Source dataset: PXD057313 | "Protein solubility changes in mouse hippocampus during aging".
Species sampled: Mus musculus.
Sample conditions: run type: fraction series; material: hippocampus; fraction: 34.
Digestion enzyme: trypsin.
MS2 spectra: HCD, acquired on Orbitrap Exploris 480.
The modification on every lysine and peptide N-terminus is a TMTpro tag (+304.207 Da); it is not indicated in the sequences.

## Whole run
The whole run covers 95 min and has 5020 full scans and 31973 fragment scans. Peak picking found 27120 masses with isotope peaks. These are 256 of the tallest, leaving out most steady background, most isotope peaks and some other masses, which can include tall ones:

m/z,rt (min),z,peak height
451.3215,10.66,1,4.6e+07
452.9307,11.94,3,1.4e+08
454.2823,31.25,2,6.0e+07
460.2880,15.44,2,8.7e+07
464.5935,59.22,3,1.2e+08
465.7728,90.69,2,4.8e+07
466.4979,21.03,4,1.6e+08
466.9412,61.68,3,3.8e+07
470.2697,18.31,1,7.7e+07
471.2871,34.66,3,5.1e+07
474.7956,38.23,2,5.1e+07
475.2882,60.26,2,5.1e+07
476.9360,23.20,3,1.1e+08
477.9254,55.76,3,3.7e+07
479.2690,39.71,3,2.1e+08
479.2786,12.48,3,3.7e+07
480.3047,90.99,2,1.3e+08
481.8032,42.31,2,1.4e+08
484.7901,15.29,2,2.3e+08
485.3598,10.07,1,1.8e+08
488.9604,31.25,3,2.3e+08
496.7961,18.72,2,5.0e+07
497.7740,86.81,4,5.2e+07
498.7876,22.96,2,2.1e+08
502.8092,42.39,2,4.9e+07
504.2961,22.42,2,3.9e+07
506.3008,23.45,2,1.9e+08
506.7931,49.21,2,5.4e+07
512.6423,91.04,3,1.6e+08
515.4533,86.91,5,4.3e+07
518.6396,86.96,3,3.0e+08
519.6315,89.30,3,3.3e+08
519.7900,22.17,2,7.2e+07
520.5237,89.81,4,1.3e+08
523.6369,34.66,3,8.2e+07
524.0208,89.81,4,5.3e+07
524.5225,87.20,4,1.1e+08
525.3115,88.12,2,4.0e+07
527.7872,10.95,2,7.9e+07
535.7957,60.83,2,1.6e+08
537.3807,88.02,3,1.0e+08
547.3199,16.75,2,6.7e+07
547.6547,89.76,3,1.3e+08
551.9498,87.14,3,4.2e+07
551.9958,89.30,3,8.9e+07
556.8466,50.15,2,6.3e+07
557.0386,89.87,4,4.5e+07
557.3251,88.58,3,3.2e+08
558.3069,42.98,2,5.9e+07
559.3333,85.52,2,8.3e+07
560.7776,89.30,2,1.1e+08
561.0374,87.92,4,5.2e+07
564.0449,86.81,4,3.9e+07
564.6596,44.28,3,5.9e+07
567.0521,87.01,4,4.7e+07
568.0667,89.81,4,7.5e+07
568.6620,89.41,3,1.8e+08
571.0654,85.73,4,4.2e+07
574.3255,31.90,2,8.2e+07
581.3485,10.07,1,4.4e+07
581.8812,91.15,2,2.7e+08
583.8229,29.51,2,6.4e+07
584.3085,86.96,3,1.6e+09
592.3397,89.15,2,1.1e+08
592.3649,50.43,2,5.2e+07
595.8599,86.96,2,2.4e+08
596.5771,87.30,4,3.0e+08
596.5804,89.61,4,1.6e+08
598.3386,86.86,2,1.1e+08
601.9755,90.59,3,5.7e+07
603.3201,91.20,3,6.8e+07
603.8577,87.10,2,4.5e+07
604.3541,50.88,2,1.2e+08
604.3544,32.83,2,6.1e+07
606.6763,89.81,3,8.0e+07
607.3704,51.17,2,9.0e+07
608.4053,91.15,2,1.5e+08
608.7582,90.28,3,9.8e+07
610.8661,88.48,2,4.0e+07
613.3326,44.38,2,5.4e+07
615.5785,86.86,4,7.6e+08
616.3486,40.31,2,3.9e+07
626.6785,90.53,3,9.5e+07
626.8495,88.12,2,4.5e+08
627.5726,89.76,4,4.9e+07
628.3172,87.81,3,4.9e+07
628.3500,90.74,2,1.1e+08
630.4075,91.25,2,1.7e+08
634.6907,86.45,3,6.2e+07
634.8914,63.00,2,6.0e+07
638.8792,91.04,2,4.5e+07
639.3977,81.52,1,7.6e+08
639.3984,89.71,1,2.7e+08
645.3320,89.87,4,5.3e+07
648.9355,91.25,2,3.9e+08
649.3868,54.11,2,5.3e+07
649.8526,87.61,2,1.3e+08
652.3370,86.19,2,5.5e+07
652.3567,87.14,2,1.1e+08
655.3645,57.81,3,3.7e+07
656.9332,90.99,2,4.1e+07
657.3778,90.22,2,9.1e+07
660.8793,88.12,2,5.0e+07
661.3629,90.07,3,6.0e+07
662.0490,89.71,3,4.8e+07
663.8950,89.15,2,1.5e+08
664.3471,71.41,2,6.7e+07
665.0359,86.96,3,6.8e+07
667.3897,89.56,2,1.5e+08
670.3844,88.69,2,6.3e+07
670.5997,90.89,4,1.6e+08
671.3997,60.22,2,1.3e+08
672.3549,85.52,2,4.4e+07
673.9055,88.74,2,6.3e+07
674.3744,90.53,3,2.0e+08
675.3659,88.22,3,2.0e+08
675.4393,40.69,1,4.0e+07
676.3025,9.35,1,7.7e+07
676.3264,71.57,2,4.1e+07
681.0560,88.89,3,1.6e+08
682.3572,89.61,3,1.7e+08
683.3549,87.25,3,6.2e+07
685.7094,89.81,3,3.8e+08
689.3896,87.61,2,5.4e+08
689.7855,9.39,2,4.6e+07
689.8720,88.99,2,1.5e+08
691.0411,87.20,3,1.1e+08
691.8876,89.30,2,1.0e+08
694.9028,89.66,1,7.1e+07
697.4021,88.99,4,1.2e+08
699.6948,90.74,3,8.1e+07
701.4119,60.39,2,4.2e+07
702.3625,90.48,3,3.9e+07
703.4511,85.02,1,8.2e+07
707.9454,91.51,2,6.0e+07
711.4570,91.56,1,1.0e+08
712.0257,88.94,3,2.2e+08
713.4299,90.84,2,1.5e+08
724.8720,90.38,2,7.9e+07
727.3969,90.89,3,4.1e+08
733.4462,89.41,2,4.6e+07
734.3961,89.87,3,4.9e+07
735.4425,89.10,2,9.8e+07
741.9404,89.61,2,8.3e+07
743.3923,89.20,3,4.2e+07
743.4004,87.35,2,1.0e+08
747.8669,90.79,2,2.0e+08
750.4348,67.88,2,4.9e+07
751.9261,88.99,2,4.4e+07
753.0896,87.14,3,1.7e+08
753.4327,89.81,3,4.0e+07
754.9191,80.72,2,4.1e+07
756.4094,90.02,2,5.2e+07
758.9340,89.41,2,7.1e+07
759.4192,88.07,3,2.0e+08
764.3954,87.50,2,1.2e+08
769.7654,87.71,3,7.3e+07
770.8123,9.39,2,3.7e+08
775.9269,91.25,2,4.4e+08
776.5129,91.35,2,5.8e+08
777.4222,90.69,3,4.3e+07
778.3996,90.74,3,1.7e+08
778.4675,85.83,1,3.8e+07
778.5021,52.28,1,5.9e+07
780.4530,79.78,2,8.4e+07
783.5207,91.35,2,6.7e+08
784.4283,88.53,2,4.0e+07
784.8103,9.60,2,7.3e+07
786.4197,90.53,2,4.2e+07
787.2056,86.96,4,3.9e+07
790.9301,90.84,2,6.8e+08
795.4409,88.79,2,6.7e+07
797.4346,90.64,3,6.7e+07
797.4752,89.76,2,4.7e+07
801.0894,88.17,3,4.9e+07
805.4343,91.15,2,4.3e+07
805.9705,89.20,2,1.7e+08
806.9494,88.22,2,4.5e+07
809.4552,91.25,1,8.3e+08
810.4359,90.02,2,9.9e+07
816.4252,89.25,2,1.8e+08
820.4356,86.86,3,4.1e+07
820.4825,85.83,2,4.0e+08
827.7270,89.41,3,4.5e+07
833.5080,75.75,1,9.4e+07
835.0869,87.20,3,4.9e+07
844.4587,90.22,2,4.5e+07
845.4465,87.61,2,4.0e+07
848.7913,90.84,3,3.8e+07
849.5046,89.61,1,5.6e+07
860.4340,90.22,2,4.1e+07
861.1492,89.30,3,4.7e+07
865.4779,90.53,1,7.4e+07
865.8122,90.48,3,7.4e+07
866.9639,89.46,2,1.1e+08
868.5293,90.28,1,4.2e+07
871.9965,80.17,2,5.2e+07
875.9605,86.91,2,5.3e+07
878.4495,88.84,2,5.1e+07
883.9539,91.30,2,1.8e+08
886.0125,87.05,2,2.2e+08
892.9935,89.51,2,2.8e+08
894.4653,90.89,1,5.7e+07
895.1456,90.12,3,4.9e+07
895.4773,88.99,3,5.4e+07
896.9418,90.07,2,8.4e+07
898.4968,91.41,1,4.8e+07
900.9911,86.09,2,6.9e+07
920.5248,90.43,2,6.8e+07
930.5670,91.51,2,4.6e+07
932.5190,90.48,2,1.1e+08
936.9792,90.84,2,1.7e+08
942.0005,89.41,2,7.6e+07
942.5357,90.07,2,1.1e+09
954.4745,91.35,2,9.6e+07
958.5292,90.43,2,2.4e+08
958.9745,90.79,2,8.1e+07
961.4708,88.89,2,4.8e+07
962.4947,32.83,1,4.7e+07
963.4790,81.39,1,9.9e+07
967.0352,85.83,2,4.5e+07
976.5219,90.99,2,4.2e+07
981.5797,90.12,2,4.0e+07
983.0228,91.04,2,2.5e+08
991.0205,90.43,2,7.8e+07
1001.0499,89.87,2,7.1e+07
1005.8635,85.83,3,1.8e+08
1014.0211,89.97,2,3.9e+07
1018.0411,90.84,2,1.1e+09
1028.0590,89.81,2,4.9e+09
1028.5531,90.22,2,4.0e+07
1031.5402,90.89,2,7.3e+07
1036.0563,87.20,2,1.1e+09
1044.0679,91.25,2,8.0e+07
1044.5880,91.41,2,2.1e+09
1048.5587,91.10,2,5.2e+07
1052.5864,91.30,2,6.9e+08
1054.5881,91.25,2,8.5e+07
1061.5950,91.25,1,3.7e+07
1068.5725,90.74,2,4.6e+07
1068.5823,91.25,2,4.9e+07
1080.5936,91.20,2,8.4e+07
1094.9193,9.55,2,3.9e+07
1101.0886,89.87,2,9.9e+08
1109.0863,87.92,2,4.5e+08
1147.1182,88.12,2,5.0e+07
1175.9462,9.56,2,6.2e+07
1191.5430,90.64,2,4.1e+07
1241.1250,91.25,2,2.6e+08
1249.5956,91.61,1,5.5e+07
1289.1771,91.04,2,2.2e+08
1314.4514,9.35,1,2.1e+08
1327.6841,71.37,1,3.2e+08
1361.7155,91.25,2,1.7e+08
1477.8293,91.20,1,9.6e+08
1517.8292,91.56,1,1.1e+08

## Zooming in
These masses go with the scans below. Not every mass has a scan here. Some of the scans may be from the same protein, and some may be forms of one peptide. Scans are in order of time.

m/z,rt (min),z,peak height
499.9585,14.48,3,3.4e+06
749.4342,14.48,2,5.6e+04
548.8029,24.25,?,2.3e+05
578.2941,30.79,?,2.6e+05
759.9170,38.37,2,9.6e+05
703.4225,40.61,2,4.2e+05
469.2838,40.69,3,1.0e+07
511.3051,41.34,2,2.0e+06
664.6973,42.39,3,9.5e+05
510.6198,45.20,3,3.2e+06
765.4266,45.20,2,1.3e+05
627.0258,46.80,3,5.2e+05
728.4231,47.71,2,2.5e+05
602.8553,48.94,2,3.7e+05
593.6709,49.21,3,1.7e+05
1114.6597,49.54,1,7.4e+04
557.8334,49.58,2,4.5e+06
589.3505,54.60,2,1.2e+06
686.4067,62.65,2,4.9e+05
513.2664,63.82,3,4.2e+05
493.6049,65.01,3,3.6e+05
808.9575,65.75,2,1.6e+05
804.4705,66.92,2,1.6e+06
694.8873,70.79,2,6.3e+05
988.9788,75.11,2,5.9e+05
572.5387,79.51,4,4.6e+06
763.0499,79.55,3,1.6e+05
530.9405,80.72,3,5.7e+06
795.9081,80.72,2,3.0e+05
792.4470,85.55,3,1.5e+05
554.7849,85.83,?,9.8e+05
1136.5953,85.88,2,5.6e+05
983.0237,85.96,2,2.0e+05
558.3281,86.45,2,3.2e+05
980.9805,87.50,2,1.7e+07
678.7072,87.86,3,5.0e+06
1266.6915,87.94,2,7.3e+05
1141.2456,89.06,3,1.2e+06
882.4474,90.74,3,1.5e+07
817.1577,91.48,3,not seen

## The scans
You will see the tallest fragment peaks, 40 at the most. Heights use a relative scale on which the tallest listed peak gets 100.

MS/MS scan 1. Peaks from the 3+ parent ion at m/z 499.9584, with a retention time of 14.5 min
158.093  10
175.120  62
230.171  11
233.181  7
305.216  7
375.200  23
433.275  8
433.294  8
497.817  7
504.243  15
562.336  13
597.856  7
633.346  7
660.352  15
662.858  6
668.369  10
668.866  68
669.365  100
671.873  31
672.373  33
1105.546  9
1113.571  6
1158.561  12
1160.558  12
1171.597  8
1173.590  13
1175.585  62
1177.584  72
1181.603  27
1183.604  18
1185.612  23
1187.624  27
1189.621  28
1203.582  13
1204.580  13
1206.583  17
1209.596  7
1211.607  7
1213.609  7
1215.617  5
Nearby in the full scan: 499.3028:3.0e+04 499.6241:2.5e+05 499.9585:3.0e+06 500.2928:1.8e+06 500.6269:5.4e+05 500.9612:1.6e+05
Interpretation: QKEEAER - fairly confident
Protein: Plectin (Plec, Q9QXS1)
Assignments:
y1-NH3	158.093
y1	175.120
whole tag	305.216
y3	375.200
b1	433.275
b2^2	433.294
b3^2	497.817
y4	504.243
b4^2	562.336
b5^2	597.856

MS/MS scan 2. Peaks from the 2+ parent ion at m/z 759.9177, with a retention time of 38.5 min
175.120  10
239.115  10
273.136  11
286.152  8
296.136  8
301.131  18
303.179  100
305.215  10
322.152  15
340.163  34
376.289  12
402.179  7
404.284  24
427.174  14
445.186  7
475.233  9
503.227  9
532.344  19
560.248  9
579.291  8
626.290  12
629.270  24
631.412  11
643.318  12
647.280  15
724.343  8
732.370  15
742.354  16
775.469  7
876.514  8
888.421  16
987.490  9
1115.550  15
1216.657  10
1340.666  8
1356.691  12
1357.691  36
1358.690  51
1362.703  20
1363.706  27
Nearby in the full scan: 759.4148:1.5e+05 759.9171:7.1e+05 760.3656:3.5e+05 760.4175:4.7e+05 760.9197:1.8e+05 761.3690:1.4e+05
Interpretation: VQVGSTPQDQR - confident
Protein: Sphingomyelin phosphodiesterase 3 (Smpd3, Q9JJY3)
Assignments:
y1	175.120
y2-NH3	286.152
y2	303.179
whole tag	305.215
a1	376.289
b1	404.284
b2	532.344
y5-NH3	626.290
b3	631.412
y5	643.318
b5	775.469
b6	876.514
y8	888.421
y9	987.490
y10	1115.550
b9	1216.657

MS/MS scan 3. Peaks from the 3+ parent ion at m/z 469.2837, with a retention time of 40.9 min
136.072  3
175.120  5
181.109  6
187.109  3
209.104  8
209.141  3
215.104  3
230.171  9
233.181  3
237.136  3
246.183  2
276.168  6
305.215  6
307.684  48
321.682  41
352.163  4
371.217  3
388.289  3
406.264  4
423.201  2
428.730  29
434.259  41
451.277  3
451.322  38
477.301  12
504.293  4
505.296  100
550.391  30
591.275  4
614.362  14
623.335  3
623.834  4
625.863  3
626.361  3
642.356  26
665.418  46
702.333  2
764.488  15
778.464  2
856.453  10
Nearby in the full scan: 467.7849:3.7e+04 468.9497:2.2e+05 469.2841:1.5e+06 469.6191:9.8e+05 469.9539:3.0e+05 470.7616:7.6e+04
Interpretation: EAHVDVK - confident
Protein: Small ribosomal subunit protein eS1 (Rps3a, P97351) (or a close relative)
Assignments:
int AH-CO	181.109
int VD-CO	187.109
int AH	209.104
int HV-CO	209.141
int VD	215.104
int HV	237.136
whole tag	305.215
b3^2	321.682
int HVD	352.163
b4^2	371.217
a1	406.264
int AHVD	423.201
b5^2	428.730
b1	434.259
y5^2	451.277
y1	451.322
a2	477.301
b2	505.296
y2	550.391
a3	614.362
b3	642.356
y3	665.418
y4	764.488
b5	856.453

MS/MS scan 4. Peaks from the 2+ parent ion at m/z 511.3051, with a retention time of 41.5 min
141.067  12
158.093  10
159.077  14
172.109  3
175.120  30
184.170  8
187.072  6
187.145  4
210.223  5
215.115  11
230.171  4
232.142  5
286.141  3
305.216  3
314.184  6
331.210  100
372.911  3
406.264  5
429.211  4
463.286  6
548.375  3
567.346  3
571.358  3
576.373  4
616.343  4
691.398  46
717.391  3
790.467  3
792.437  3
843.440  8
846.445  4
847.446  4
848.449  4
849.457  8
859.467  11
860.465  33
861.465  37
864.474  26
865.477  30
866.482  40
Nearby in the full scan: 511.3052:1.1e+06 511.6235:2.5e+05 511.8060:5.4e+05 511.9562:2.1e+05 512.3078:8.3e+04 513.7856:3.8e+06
Interpretation: TGLDVGR - confident
Protein: Mitochondrial transcription rescue factor 1 (Mtres1, Q9CQF4)
Assignments:
y1-NH3	158.093
y1	175.120
y2-NH3	215.115
y2	232.142
int GLD	286.141
whole tag	305.216
y3-NH3	314.184
y3	331.210
b1	406.264
y4-NH3	429.211
b2	463.286
a3	548.375
b3	576.373
y6	616.343
b4	691.398
b5	790.467

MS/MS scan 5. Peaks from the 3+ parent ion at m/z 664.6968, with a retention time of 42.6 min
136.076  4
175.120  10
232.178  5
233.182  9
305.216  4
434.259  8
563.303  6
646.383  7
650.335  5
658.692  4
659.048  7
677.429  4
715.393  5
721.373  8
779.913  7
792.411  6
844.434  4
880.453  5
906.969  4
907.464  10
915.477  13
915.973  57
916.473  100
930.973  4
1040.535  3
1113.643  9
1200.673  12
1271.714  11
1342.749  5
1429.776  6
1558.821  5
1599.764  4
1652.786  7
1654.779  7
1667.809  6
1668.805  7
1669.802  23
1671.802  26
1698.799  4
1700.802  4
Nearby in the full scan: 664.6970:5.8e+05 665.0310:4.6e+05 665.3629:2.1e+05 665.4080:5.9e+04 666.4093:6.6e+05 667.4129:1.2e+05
Interpretation: EESAASGGAAYSKR - confident
Protein: Thyroid hormone receptor-associated protein 3 (Thrap3, Q569Z6)
Assignments:
Imm-Y	136.076
y1	175.120
whole tag	305.216
b1	434.259
b2	563.303
b3	650.335
precursor-H2O^3	658.692
y3-NH3	677.429
y12^2	715.393
b4	721.373
y13^2	779.913
b5	792.411
y8	1113.643
y9	1200.673
y10	1271.714
y11	1342.749
y12	1429.776
y13	1558.821

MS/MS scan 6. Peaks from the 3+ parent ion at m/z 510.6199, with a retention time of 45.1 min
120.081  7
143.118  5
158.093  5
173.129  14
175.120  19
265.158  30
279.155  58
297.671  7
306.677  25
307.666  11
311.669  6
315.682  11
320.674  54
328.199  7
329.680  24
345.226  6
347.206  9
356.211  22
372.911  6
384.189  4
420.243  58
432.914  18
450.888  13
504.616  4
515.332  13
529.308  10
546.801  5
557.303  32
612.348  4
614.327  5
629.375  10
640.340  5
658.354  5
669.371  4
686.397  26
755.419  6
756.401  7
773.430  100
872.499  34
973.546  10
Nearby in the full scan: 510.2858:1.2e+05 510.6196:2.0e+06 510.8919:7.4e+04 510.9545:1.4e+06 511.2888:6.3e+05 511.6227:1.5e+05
Interpretation: DHTVSGNGLGIR - confident
Protein: Protein piccolo (Pclo, Q9QYX7)
Assignments:
y1-NH3	158.093
y1	175.120
b2^2	279.155
y6-NH3^2	306.677
b3-H2O^2	320.674
y3-NH3	328.199
b3^2	329.680
y3	345.226
b1	420.243
precursor-H2O^3	504.616
y5	515.332
a2	529.308
y11-H2O^2	546.801
b2	557.303
y6-NH3	612.348
y6	629.375
b3-H2O	640.340
b3	658.354
y7-NH3	669.371
y7	686.397
y8-H2O	755.419
y8-NH3	756.401
y8	773.430
y9	872.499
y10	973.546

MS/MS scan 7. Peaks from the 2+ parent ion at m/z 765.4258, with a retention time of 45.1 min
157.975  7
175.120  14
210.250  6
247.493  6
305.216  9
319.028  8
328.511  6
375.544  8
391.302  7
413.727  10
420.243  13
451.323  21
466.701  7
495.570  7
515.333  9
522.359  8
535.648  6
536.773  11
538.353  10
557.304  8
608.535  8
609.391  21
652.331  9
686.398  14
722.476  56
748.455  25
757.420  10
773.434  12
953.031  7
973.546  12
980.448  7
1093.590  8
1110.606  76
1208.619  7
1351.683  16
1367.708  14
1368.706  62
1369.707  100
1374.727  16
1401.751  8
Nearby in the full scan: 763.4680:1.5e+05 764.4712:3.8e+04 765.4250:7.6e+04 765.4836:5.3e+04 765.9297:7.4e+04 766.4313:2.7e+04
Same neutral mass as scan 6, in a different charge state and at about the same time. The peaks in common include scan 6's b1, b2, y1, y5, y7, y8 and y10.
Interpretation: DHTVSGNGLGIR - confident
Protein: Protein piccolo (Pclo, Q9QYX7)
Assignments:
y1	175.120
whole tag	305.216
b1	420.243
y5	515.333
b8^2	536.773
b2	557.304
y7	686.398
b4	757.420
y8	773.434
y10	973.546
y11	1110.606

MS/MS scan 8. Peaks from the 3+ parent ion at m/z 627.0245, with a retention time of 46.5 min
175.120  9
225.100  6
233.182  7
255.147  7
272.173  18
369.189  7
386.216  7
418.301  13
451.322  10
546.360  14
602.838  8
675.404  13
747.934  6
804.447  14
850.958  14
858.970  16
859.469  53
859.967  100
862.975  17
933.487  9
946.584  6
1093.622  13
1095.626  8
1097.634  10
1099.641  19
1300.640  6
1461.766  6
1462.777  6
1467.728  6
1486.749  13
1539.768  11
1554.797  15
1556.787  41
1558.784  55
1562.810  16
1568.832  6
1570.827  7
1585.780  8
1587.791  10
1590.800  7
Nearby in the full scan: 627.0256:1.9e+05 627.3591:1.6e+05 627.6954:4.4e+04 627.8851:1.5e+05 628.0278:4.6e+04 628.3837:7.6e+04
Interpretation: LQEEEQKNPR - confident
Protein: Vang-like protein 2 (Vangl2, Q91ZD4)
Assignments:
y1	175.120
y2-NH3	255.147
y2	272.173
y3-NH3	369.189
y3	386.216
b1	418.301
b2	546.360
y7^2	602.838
b3	675.404
b4	804.447
b5	933.487
y5	946.584
y9	1461.766
y9 M+1	1462.777

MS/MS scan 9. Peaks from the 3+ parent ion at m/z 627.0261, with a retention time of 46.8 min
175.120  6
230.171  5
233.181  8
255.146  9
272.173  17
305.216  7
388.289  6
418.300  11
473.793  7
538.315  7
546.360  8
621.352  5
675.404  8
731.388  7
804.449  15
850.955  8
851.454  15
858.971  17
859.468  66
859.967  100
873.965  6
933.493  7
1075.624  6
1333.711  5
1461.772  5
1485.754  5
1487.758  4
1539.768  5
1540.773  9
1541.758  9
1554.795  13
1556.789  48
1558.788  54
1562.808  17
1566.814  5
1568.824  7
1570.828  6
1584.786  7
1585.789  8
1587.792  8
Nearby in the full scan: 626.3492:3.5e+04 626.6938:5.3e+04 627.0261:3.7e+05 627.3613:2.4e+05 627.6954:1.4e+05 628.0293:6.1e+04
The same precursor as scan 8 and at about the same time. The peaks in common include scan 8's b1, b2, b3, b4, b5, y1, y2 and y9.
Interpretation: LQEEEQKNPR - confident
Protein: Vang-like protein 2 (Vangl2, Q91ZD4)
Assignments:
y1	175.120
y2-NH3	255.146
y2	272.173
whole tag	305.216
b1	418.300
y5^2	473.793
y6^2	538.315
b2	546.360
precursor-NH3^3	621.352
b3	675.404
y9^2	731.388
b4	804.449
b5	933.493
y6	1075.624
y8	1333.711
y9	1461.772

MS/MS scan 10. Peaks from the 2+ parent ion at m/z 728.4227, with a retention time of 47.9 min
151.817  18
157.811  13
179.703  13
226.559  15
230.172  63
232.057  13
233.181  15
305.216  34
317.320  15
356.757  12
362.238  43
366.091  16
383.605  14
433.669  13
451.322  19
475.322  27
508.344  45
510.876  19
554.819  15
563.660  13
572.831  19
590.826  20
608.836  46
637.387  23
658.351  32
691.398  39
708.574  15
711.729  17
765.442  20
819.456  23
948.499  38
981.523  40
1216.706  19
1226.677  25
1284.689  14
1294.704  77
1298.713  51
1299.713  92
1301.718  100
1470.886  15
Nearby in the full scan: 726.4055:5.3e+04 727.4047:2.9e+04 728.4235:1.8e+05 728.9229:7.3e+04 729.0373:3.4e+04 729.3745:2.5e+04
Interpretation: GISEQEGK - confident
Protein: Adenylate cyclase type 8 (Adcy8, P97490)
Assignments:
whole tag	305.216
b1	362.238
y1	451.322
b2	475.322
y2	508.344
y3	637.387
b4	691.398
y4	765.442
b5	819.456
b6	948.499
y6	981.523

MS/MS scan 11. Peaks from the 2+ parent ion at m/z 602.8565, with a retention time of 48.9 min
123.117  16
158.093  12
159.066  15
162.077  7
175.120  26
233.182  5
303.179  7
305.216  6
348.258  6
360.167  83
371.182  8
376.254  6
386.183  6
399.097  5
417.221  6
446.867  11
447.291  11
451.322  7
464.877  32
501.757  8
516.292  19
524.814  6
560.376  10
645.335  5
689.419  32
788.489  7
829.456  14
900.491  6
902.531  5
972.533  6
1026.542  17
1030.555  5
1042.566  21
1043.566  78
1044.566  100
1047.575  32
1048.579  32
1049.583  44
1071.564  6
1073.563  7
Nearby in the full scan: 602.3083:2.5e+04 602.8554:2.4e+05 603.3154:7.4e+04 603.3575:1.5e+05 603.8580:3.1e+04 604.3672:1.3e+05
Interpretation: AAIEVNAGR - confident
Protein: Actin filament-associated protein 1 (Afap1, Q80YS6)
Assignments:
y1-NH3	158.093
y1	175.120
y3	303.179
whole tag	305.216
a1	348.258
b1	376.254
y4	417.221
b2	447.291
y5	516.292
b3	560.376
y6	645.335
b4	689.419
b5	788.489
y8	829.456
b6	902.531

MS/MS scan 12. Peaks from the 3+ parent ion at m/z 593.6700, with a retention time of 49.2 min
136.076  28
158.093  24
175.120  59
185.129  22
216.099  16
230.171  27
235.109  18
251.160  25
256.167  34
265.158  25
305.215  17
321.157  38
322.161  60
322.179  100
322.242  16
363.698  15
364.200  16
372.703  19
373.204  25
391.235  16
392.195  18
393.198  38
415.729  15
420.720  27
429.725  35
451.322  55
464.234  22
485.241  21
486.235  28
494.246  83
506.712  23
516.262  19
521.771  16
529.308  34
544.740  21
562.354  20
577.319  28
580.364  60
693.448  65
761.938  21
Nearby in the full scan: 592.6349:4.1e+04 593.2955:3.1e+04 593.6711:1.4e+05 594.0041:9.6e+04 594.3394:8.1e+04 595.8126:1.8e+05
Interpretation: SHNTNEVLEK - confident
Protein: CMP-N-acetylneuraminate-beta-galactosamide-alpha-2,3-sialyltransferase 2 (St3gal2, Q11204)
Assignments:
int NT	216.099
b2^2	265.158
whole tag	305.215
b3^2	322.179
b4-H2O^2	363.698
b4^2	372.703
b5-H2O^2	420.720
b5^2	429.725
y1	451.322
b6-H2O^2	485.241
b6^2	494.246
b2	529.308
y2-H2O	562.354
y2	580.364
y3	693.448

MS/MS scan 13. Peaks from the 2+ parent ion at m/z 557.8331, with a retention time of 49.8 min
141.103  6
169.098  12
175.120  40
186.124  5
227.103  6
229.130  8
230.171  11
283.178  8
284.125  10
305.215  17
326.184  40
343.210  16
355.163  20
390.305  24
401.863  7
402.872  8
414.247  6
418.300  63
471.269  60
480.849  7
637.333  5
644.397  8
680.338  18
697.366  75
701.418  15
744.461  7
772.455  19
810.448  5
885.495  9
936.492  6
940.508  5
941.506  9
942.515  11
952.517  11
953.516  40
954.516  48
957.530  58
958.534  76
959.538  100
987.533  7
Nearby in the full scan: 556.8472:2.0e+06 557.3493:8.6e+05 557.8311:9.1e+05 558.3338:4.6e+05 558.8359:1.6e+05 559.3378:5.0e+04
Interpretation: LPEGAPAR - confident
Protein: Kelch repeat and BTB domain-containing protein 11 (Kbtbd11, Q8BNW9)
Assignments:
int AP-CO	141.103
int AP	169.098
y1	175.120
int PE	227.103
y2-NH3	229.130
int PEG	284.125
whole tag	305.215
y3-NH3	326.184
y3	343.210
int PEGA	355.163
a1	390.305
y4	414.247
b1	418.300
y5	471.269
b3	644.397
y7-NH3	680.338
y7	697.366
b4	701.418
a5	744.461
b5	772.455

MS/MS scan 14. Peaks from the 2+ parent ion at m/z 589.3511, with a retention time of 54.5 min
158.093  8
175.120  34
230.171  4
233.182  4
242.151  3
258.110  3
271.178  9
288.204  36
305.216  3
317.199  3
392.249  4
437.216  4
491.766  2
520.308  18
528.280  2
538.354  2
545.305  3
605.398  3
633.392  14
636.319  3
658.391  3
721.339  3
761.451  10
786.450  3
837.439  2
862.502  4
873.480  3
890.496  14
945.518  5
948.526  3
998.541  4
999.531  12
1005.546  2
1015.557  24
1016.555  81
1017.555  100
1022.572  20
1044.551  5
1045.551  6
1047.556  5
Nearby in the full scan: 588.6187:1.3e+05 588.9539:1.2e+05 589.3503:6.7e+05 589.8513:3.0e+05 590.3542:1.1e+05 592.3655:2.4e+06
Interpretation: SQLQELR - confident
Protein: RasGEF domain family, member 1A (Rasgef1a, A0A0N4SVR5)
Assignments:
y1-NH3	158.093
y1	175.120
y2-NH3	271.178
y2	288.204
whole tag	305.216
b1	392.249
b2	520.308
y4-NH3	528.280
y4	545.305
a3	605.398
b3	633.392
y5	658.391
b4	761.451
y6	786.450
a5	862.502
b5	890.496

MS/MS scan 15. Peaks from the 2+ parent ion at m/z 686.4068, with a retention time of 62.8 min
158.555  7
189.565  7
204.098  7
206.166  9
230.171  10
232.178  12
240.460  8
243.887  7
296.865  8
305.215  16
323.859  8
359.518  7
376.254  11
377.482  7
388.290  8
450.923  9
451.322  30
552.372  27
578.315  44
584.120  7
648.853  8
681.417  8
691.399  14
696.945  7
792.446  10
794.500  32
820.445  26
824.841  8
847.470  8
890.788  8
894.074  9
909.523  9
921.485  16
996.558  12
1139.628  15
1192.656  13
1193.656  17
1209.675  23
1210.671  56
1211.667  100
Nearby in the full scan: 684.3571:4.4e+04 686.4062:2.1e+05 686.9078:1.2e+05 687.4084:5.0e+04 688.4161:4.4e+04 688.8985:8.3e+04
Interpretation: ASDLETK - confident
Protein: Coilin (Coil, Q5SU73)
Assignments:
whole tag	305.215
b1	376.254
y1	451.322
y2	552.372
b3	578.315
y3	681.417
b4	691.399
a5	792.446
y4	794.500
b5	820.445
y5	909.523
b6	921.485
y6	996.558

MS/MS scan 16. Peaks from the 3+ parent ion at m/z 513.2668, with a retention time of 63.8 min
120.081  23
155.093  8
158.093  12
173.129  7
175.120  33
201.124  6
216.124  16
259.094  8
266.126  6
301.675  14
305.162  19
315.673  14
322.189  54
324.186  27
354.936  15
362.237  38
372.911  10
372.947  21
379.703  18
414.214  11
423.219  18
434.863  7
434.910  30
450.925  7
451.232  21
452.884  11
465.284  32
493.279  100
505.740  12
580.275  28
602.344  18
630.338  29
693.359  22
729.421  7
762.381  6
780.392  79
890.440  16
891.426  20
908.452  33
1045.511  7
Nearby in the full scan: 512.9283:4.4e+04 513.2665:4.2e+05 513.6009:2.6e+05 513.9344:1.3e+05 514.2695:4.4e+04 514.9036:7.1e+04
Interpretation: GMHQSIEEFR - confident
Protein: Plectin (Plec, Q9QXS1)
Assignments:
Imm-F	120.081
y1-NH3	158.093
int SI-CO	173.129
y1	175.120
int SI	201.124
int EE	259.094
int HQ	266.126
y2-NH3	305.162
b3^2	315.673
y2	322.189
b1	362.237
b4^2	379.703
b5-H2O^2	414.214
b5^2	423.219
y3	451.232
a2	465.284
b2	493.279
y4	580.275
a3	602.344
b3	630.338
y5	693.359
y6-H2O	762.381
y6	780.392
y7-H2O	890.440
y7-NH3	891.426
y7	908.452
y8	1045.511

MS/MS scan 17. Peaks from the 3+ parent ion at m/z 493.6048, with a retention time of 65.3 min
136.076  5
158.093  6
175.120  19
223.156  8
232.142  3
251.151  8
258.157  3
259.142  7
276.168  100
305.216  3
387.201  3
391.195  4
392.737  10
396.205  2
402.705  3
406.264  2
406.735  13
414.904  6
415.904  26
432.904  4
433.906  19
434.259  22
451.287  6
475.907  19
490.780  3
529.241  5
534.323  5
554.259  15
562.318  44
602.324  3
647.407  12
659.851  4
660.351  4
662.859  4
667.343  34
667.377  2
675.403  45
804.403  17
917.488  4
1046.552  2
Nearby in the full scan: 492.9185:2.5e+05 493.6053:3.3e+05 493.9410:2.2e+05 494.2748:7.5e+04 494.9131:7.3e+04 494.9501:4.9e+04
Interpretation: EQLHLYDTR - confident
Protein: NF-kappa-B inhibitor-interacting Ras-like protein 1 (Nkiras1, Q8CEC5)
Assignments:
Imm-Y	136.076
y1-NH3	158.093
y1	175.120
int LH-CO	223.156
int LH	251.151
y2-H2O	258.157
y2-NH3	259.142
y2	276.168
whole tag	305.216
y3	391.195
y6^2	402.705
a1	406.264
b4^2	406.735
b1	434.259
int HLYD	529.241
a2	534.323
y4	554.259
b2	562.318
b7^2	602.324
a3	647.407
y5	667.343
b3	675.403
y6	804.403
y7	917.488

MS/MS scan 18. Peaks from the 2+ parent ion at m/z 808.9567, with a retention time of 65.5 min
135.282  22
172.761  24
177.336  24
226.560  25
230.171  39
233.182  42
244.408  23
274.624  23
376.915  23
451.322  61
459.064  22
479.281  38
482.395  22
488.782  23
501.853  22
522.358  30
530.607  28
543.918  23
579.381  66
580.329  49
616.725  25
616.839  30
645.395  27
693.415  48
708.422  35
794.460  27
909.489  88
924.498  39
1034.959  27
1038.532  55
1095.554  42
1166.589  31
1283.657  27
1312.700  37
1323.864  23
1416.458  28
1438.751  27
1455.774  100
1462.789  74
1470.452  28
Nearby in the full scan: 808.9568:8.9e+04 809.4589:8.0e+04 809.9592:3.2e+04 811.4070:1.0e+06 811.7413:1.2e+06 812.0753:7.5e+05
Interpretation: SSTLTDEGAK - confident
Protein: AT-rich interactive domain-containing protein 1A (Arid1a, A2BH40)
Assignments:
y1	451.322
b2	479.281
y2	522.358
y3	579.381
b3	580.329
b4	693.415
y4	708.422
b5	794.460
b6	909.489
y6	924.498
b7	1038.532
b8	1095.554
b9	1166.589

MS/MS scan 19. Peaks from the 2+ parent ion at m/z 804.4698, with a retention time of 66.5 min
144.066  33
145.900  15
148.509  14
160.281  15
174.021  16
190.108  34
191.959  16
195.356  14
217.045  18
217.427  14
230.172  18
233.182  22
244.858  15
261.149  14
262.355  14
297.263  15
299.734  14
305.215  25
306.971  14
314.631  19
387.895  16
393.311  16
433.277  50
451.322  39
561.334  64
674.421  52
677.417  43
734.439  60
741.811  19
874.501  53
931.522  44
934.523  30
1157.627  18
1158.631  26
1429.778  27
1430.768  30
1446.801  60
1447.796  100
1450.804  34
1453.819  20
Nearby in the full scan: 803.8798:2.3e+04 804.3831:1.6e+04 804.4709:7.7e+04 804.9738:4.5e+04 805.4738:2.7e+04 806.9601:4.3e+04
Interpretation: QQLEAGPEK - confident
Protein: RasGEF domain family, member 1A (Rasgef1a, A0A0N4SVR5)
Assignments:
whole tag	305.215
b1	433.277
y1	451.322
b2	561.334
b3	674.421
y3	677.417
y4	734.439
b5	874.501
b6	931.522
y6	934.523
b8	1157.627
y8-NH3	1158.631

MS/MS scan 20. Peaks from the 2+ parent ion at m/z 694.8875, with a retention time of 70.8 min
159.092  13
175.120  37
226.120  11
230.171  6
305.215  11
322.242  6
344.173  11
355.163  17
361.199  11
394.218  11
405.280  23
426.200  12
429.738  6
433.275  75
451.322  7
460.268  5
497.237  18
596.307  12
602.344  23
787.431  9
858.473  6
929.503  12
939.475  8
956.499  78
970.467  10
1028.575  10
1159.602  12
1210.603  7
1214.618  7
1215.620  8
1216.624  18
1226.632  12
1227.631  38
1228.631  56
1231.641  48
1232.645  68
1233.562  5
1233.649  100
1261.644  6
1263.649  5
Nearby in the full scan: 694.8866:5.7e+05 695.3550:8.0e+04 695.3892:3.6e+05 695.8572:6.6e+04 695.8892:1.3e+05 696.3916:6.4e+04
Interpretation: QPQEAAVWR - confident
Protein: Prenylcysteine oxidase 1-like (Pcyox1l, Q8C7K6)
Assignments:
Imm-W	159.092
y1	175.120
whole tag	305.215
y2-NH3	344.173
int PQE	355.163
y2	361.199
a1	405.280
int PQEA	426.200
b1	433.275
y3	460.268
int PQEAA	497.237
int PQEAAV	596.307
y5	602.344
b4	787.431
b5	858.473
b6	929.503
y8-NH3	939.475
y8	956.499
b7	1028.575

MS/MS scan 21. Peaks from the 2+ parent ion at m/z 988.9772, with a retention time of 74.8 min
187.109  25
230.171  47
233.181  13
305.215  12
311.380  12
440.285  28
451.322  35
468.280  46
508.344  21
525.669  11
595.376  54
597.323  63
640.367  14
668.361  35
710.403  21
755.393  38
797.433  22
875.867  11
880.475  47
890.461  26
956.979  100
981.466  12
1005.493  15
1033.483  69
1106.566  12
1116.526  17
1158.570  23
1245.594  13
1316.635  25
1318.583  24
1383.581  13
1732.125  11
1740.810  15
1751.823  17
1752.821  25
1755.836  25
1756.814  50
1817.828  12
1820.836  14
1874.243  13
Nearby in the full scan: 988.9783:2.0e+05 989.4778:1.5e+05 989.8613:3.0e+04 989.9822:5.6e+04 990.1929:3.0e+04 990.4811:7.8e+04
Interpretation: YEASYDM(ox)SDSGK - confident
Protein: ATP-dependent 6-phosphofructokinase, platelet type (Pfkp, Q9WUA3)
Assignments:
whole tag	305.215
a1	440.285
y1	451.322
b1	468.280
y2	508.344
y3	595.376
b2	597.323
a3	640.367
b3	668.361
y4	710.403
b4	755.393
y5	797.433
y6-CH4SO	880.475
precursor-CH4SO^2	956.979
a6	1005.493
b6	1033.483
b7-CH4SO	1116.526
y8-CH4SO	1158.570
y9-CH4SO	1245.594
y10-CH4SO	1316.635
b9-CH4SO	1318.583

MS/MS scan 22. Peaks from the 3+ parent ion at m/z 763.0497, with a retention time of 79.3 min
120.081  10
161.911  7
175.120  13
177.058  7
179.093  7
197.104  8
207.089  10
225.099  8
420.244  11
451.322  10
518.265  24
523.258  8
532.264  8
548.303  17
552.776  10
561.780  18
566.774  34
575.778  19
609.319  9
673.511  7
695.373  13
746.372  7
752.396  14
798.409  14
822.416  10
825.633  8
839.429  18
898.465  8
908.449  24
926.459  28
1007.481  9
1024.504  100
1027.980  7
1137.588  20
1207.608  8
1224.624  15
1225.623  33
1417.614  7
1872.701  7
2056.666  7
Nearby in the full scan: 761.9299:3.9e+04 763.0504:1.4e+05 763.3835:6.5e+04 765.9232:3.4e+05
Interpretation: DQFGSSHSLPEVQQHMR - confident
Protein: Protein piccolo (Pclo, Q9QYX7)
Assignments:
Imm-F	120.081
y1	175.120
int SH-CO	197.104
int SH-H2O	207.089
int SH	225.099
b1	420.244
b7-H2O^2	523.258
b7^2	532.264
b2	548.303
b8-H2O^2	566.774
b8^2	575.778
b3	695.373
b4	752.396
y6	798.409
b5	839.429
a6	898.465
b6-H2O	908.449
b6	926.459
y8-NH3	1007.481
y8	1024.504
y9	1137.588
y10	1224.624

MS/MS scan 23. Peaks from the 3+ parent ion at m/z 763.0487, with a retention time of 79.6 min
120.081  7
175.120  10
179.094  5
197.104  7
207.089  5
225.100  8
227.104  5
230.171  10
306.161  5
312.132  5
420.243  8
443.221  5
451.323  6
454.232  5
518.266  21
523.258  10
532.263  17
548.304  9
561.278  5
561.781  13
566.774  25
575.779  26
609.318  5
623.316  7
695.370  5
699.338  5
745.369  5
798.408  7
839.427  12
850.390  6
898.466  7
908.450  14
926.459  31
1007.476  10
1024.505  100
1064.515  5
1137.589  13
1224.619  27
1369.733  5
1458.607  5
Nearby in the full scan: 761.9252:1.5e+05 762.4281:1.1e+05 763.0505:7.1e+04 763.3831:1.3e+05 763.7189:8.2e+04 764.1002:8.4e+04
The same precursor as scan 22 and at about the same time. The peaks in common include scan 22's b6, b7^2, b8^2, y1, y6, y8, y9 and y10.
Interpretation: DQFGSSHSLPEVQQHMR - confident
Protein: Protein piccolo (Pclo, Q9QYX7)
Assignments:
Imm-F	120.081
y1	175.120
int SH-CO	197.104
int SH-H2O	207.089
int SH	225.100
int PE	227.104
y2	306.161
int SSH	312.132
b1	420.243
y3	443.221
int PEVQ	454.232
b7-H2O^2	523.258
b7^2	532.263
b2	548.304
b8-H2O^2	566.774
b8^2	575.779
b9-H2O^2	623.316
b3	695.370
y5	699.338
b11^2	745.369
y6	798.408
b5	839.427
a6	898.466
b6-H2O	908.450
b6	926.459
y8-NH3	1007.476
y8	1024.505
y9	1137.589
y10	1224.619

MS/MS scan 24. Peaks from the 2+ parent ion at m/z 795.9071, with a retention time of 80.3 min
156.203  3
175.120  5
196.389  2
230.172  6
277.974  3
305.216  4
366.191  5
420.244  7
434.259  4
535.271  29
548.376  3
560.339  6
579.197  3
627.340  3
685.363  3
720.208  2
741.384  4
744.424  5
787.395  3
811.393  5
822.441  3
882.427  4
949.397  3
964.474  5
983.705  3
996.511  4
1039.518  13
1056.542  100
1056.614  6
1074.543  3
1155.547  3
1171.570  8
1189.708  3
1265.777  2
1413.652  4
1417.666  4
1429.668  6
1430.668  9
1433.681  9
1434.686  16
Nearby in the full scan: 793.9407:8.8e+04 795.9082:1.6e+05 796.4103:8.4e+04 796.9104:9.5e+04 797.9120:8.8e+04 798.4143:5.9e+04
Interpretation: DDPAFGGPFHAR - fairly confident
Protein: Mitochondrial outer membrane protein SLC25A46 (Slc25a46, Q9CQS4)
Assignments:
y1	175.120
whole tag	305.216
y3-NH3	366.191
b1	420.244
b2	535.271
y5	627.340
y7	741.384
precursor-NH3^2	787.395
b7	964.474
y10-NH3	1039.518
y10	1056.542
y11	1171.570

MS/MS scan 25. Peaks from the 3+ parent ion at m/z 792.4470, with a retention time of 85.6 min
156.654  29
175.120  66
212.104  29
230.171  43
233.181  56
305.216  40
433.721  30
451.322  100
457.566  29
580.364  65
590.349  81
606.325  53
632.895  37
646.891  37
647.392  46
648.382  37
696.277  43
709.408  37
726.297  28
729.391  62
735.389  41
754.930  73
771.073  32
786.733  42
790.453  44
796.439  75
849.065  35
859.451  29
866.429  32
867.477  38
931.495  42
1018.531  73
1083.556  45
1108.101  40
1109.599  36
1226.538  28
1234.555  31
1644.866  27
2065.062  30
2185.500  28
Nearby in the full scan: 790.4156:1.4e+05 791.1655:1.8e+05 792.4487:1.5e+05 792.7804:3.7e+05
Interpretation: KEPSEISEASEEK - confident
Protein: Histone-lysine N-methyltransferase SETD1A (Setd1a, E9PYH6)
Assignments:
whole tag	305.216
y1	451.322
y2	580.364
b5^2	590.349
b6^2	646.891
b6^2 M+1	647.392
y3	709.408
b8^2	754.930
b9^2	790.453
y4	796.439
y5	867.477
y7	1083.556

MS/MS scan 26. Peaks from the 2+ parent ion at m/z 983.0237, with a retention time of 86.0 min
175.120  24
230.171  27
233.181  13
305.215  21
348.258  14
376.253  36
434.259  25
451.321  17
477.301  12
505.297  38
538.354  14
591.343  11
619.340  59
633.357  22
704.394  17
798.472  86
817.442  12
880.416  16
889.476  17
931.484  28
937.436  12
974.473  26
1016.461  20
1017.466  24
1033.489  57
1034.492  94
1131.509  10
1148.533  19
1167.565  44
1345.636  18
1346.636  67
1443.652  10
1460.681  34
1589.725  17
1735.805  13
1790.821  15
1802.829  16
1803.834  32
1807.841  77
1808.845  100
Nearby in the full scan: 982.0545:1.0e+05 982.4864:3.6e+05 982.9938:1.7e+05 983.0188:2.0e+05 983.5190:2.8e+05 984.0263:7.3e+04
Interpretation: EAQAGQYDPYSK - confident
Protein: Centriolar and ciliogenesis-associated protein HYLS1 (Hyls1, Q9CXX0)
Assignments:
whole tag	305.215
b1	434.259
y1	451.321
a2	477.301
b2	505.297
y2	538.354
b3	633.357
b4	704.394
y4	798.472
b6	889.476
b8	1167.565

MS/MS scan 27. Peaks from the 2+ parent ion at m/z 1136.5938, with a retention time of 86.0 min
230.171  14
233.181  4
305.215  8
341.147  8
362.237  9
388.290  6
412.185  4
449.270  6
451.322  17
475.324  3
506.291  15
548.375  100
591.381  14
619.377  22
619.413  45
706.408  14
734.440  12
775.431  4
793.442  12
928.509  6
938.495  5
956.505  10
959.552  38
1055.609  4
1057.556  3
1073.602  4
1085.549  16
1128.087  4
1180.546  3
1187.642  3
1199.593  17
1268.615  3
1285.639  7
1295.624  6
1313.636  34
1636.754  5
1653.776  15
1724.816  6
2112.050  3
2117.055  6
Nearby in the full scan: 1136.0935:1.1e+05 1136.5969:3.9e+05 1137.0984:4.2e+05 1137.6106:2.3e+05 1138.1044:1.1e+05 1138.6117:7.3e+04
Interpretation: GSGISSYENNPQDAPK - confident
Protein: Ectonucleoside triphosphate diphosphohydrolase 3 (Entpd3, Q8BFW6)
Assignments:
whole tag	305.215
int PQD	341.147
b1	362.237
int PQDA	412.185
b2	449.270
y1	451.322
b3	506.291
y2	548.375
a4	591.381
b4	619.377
y3	619.413
b5	706.408
y4	734.440
b6-H2O	775.431
b6	793.442
a7	928.509
b7-H2O	938.495
b7	956.505
y6	959.552
a8	1057.556
y7	1073.602
b8	1085.549
precursor-NH3^2	1128.087
y8	1187.642
b9	1199.593
a10	1285.639
b10-H2O	1295.624
b10	1313.636
b13-NH3	1636.754
b13	1653.776
b14	1724.816

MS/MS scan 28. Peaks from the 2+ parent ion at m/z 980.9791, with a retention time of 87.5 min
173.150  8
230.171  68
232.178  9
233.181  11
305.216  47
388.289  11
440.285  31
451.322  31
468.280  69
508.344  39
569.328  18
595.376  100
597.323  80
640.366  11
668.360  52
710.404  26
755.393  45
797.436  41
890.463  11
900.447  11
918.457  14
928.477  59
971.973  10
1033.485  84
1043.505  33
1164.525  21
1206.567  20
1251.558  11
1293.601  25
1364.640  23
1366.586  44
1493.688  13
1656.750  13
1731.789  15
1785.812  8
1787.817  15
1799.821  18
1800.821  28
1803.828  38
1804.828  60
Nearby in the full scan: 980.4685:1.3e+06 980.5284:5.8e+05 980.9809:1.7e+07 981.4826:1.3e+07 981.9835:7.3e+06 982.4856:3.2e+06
Relative to scan 21, the neutral mass is about 16.00 Da lighter. Shared peaks include scan 21's b3, b4, b6, y1, y2, y3, y4 and y5.
Interpretation: YEASYDMSDSGK - confident
Protein: ATP-dependent 6-phosphofructokinase, platelet type (Pfkp, Q9WUA3)
Assignments:
whole tag	305.216
a1	440.285
y1	451.322
b1	468.280
y2	508.344
a2	569.328
y3	595.376
b2	597.323
a3	640.366
b3	668.360
y4	710.404
b4	755.393
y5	797.436
a5	890.463
b5-H2O	900.447
b5	918.457
y6	928.477
precursor-H2O^2	971.973
b6	1033.485
y7	1043.505
b7	1164.525
y8	1206.567
b8	1251.558
y9	1293.601
y10	1364.640
b9	1366.586
y11	1493.688

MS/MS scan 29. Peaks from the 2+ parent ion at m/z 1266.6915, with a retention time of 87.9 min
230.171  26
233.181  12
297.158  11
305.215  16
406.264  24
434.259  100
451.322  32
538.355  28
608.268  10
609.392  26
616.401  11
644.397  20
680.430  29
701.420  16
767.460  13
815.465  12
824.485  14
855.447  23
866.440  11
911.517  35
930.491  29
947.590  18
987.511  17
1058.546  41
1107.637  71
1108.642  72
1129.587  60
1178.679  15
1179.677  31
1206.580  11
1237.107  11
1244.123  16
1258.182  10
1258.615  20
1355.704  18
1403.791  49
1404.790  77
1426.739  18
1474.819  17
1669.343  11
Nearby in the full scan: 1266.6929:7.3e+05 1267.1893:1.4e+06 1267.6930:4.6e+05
Interpretation: EPLGNDGAAPGAAPVSGSAASK - confident
Protein: Vacuolar protein sorting-associated protein 11 homolog (Vps11, Q91W86)
Assignments:
int GAAP	297.158
whole tag	305.215
a1	406.264
b1	434.259
y1	451.322
y2	538.355
y3	609.392
a3	616.401
b3	644.397
y4	680.430
b4	701.420
y5	767.460
b5	815.465
y6	824.485
y7	911.517
b6	930.491
b7	987.511
b8	1058.546
y9	1107.637
y9 M+1	1108.642
b9	1129.587
y10	1178.679
precursor-NH3^2	1258.182
y13	1403.791
y13 M+1	1404.790
y14	1474.819

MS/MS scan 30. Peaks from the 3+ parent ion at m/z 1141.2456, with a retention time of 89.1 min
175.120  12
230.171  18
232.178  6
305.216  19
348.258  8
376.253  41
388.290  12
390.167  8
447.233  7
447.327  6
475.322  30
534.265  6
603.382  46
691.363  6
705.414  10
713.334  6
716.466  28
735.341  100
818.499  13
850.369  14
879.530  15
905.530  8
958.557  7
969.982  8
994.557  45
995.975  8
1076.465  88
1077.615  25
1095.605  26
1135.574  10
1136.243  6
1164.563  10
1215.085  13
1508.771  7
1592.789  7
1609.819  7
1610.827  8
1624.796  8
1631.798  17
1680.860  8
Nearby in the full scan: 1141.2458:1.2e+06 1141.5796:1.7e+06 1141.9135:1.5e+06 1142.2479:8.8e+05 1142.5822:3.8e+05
Interpretation: AVQLYDTPYEEQATKPEDGGSSGQSR - confident
Protein: SH2 domain-containing adapter protein D (Shd, O88834)
Assignments:
y1	175.120
whole tag	305.216
a1	348.258
b1	376.253
int PYE	390.167
y4	447.233
a2	447.327
b2	475.322
y5	534.265
b3	603.382
b4	716.466
y8	735.341
y9	850.369
b5	879.530
b6	994.557
y11	1076.465
b7	1095.605
precursor-NH3^3	1135.574
y12	1508.771
y13-NH3	1592.789
y13	1609.819
y13 M+1	1610.827
y14	1680.860

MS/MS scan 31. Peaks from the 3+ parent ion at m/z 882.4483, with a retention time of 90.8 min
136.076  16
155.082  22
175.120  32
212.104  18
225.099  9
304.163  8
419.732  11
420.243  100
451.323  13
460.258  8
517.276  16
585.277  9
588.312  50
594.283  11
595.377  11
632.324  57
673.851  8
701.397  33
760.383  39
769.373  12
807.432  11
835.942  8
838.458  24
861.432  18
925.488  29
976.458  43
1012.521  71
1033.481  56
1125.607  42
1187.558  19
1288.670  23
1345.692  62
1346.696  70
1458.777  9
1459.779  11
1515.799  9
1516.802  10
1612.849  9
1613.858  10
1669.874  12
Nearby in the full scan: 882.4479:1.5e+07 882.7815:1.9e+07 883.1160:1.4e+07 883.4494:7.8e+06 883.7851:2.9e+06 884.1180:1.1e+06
Interpretation: DPDQTDGPGLGYLSSHIANVER - confident
Protein: Gelsolin (Gsn, P13020)
Assignments:
Imm-Y	136.076
int GP	155.082
y1	175.120
int GPG	212.104
int SH	225.099
y2	304.163
y7^2	419.732
b1	420.243
y4	517.276
y5	588.312
b3	632.324
y6	701.397
b4	760.383
y7	838.458
b5	861.432
y8	925.488
b6	976.458
y9	1012.521
b7	1033.481
y10	1125.607
b9	1187.558
y11	1288.670
y12	1345.692
y12 M+1	1346.696
y13	1458.777
y13 M+1	1459.779
y14	1515.799
y14 M+1	1516.802
y15	1612.849
y15 M+1	1613.858
y16	1669.874

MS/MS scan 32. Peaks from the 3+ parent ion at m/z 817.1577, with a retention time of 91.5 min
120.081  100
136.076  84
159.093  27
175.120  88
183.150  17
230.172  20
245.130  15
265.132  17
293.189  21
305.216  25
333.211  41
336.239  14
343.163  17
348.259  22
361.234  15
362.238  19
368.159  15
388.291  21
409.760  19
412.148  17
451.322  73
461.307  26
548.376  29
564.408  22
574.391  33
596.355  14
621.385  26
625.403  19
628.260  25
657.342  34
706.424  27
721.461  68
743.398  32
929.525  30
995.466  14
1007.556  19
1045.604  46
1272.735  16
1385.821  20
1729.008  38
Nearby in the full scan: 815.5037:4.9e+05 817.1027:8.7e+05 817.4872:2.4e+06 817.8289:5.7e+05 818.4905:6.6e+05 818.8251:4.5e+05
Interpretation: GVLFPFVLNLPEKPDR - confident
Protein: Kelch repeat and BTB domain-containing protein 11 (Kbtbd11, Q8BNW9)
Assignments:
Imm-F	120.081
y1	175.120
whole tag	305.216
b1	362.238
b2	461.307
b3	574.391
b4	721.461
y6	1045.604
y8	1272.735
y9	1385.821
y12	1729.008

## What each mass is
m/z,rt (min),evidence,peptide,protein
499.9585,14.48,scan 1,QKEEAER,Plec
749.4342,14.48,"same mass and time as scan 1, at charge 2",QKEEAER,Plec
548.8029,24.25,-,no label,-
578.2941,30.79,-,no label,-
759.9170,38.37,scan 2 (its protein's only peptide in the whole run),VQVGSTPQDQR,Smpd3 (rests on one peptide)
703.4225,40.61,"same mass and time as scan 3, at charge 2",EAHVDVK,Rps3a (or a close relative)
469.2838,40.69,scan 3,EAHVDVK,Rps3a (or a close relative)
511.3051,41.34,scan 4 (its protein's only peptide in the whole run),TGLDVGR,Mtres1 (rests on one peptide)
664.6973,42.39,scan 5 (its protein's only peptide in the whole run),EESAASGGAAYSKR,Thrap3 (rests on one peptide)
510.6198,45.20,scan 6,DHTVSGNGLGIR,Pclo
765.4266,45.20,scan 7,DHTVSGNGLGIR,Pclo
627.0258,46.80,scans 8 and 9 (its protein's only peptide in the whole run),LQEEEQKNPR,Vangl2 (rests on one peptide)
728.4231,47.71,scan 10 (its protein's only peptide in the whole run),GISEQEGK,Adcy8 (rests on one peptide)
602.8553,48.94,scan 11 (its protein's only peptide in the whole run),AAIEVNAGR,Afap1 (rests on one peptide)
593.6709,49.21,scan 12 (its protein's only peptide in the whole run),SHNTNEVLEK,St3gal2 (rests on one peptide)
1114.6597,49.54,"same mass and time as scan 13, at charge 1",LPEGAPAR,Kbtbd11
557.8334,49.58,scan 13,LPEGAPAR,Kbtbd11
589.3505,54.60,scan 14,SQLQELR,Rasgef1a
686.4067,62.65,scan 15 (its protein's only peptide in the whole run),ASDLETK,Coil (rests on one peptide)
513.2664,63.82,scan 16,GMHQSIEEFR,Plec
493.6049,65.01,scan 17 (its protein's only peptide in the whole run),EQLHLYDTR,Nkiras1 (rests on one peptide)
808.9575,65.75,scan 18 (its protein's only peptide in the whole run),SSTLTDEGAK,Arid1a (rests on one peptide)
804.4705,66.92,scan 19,QQLEAGPEK,Rasgef1a
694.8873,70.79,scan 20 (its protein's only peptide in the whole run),QPQEAAVWR,Pcyox1l (rests on one peptide)
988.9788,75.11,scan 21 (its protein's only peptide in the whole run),YEASYDM(ox)SDSGK,Pfkp (rests on one peptide)
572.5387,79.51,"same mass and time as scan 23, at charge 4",DQFGSSHSLPEVQQHMR,Pclo
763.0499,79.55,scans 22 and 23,DQFGSSHSLPEVQQHMR,Pclo
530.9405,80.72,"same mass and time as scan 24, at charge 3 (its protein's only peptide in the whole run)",DDPAFGGPFHAR,Slc25a46 (rests on one peptide)
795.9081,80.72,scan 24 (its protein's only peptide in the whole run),DDPAFGGPFHAR,Slc25a46 (rests on one peptide)
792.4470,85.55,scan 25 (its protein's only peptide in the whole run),KEPSEISEASEEK,Setd1a (rests on one peptide)
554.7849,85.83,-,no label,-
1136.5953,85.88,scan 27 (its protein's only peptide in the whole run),GSGISSYENNPQDAPK,Entpd3 (rests on one peptide)
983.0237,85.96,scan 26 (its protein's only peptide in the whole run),EAQAGQYDPYSK,Hyls1 (rests on one peptide)
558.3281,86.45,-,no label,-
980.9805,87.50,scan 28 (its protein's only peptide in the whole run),YEASYDMSDSGK,Pfkp (rests on one peptide)
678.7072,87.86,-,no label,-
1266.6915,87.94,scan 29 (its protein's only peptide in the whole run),EPLGNDGAAPGAAPVSGSAASK,Vps11 (rests on one peptide)
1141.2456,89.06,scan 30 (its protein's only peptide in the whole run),AVQLYDTPYEEQATKPEDGGSSGQSR,Shd (rests on one peptide)
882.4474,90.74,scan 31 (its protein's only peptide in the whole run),DPDQTDGPGLGYLSSHIANVER,Gsn (rests on one peptide)
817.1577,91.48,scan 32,GVLFPFVLNLPEKPDR,Kbtbd11

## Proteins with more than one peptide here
- Scans 1 and 16: 2 peptides of Plectin (Plec, Q9QXS1). These scans cover residues 705-714 and 1810-1816 of its 4691 residues.
- Scans 6, 7, 22 and 23: 2 peptides of Protein piccolo (Pclo, Q9QYX7). These scans cover residues 4318-4334 and 4433-4444 of its 5068 residues.
- Scans 13 and 32: 2 peptides of Kelch repeat and BTB domain-containing protein 11 (Kbtbd11, Q8BNW9). These scans cover residues 349-356 and 612-627 of its 633 residues.
- Scans 14 and 19: 2 peptides of RasGEF domain family, member 1A (Rasgef1a, A0A0N4SVR5). These scans cover residues 107-115 and 194-200 of its 498 residues.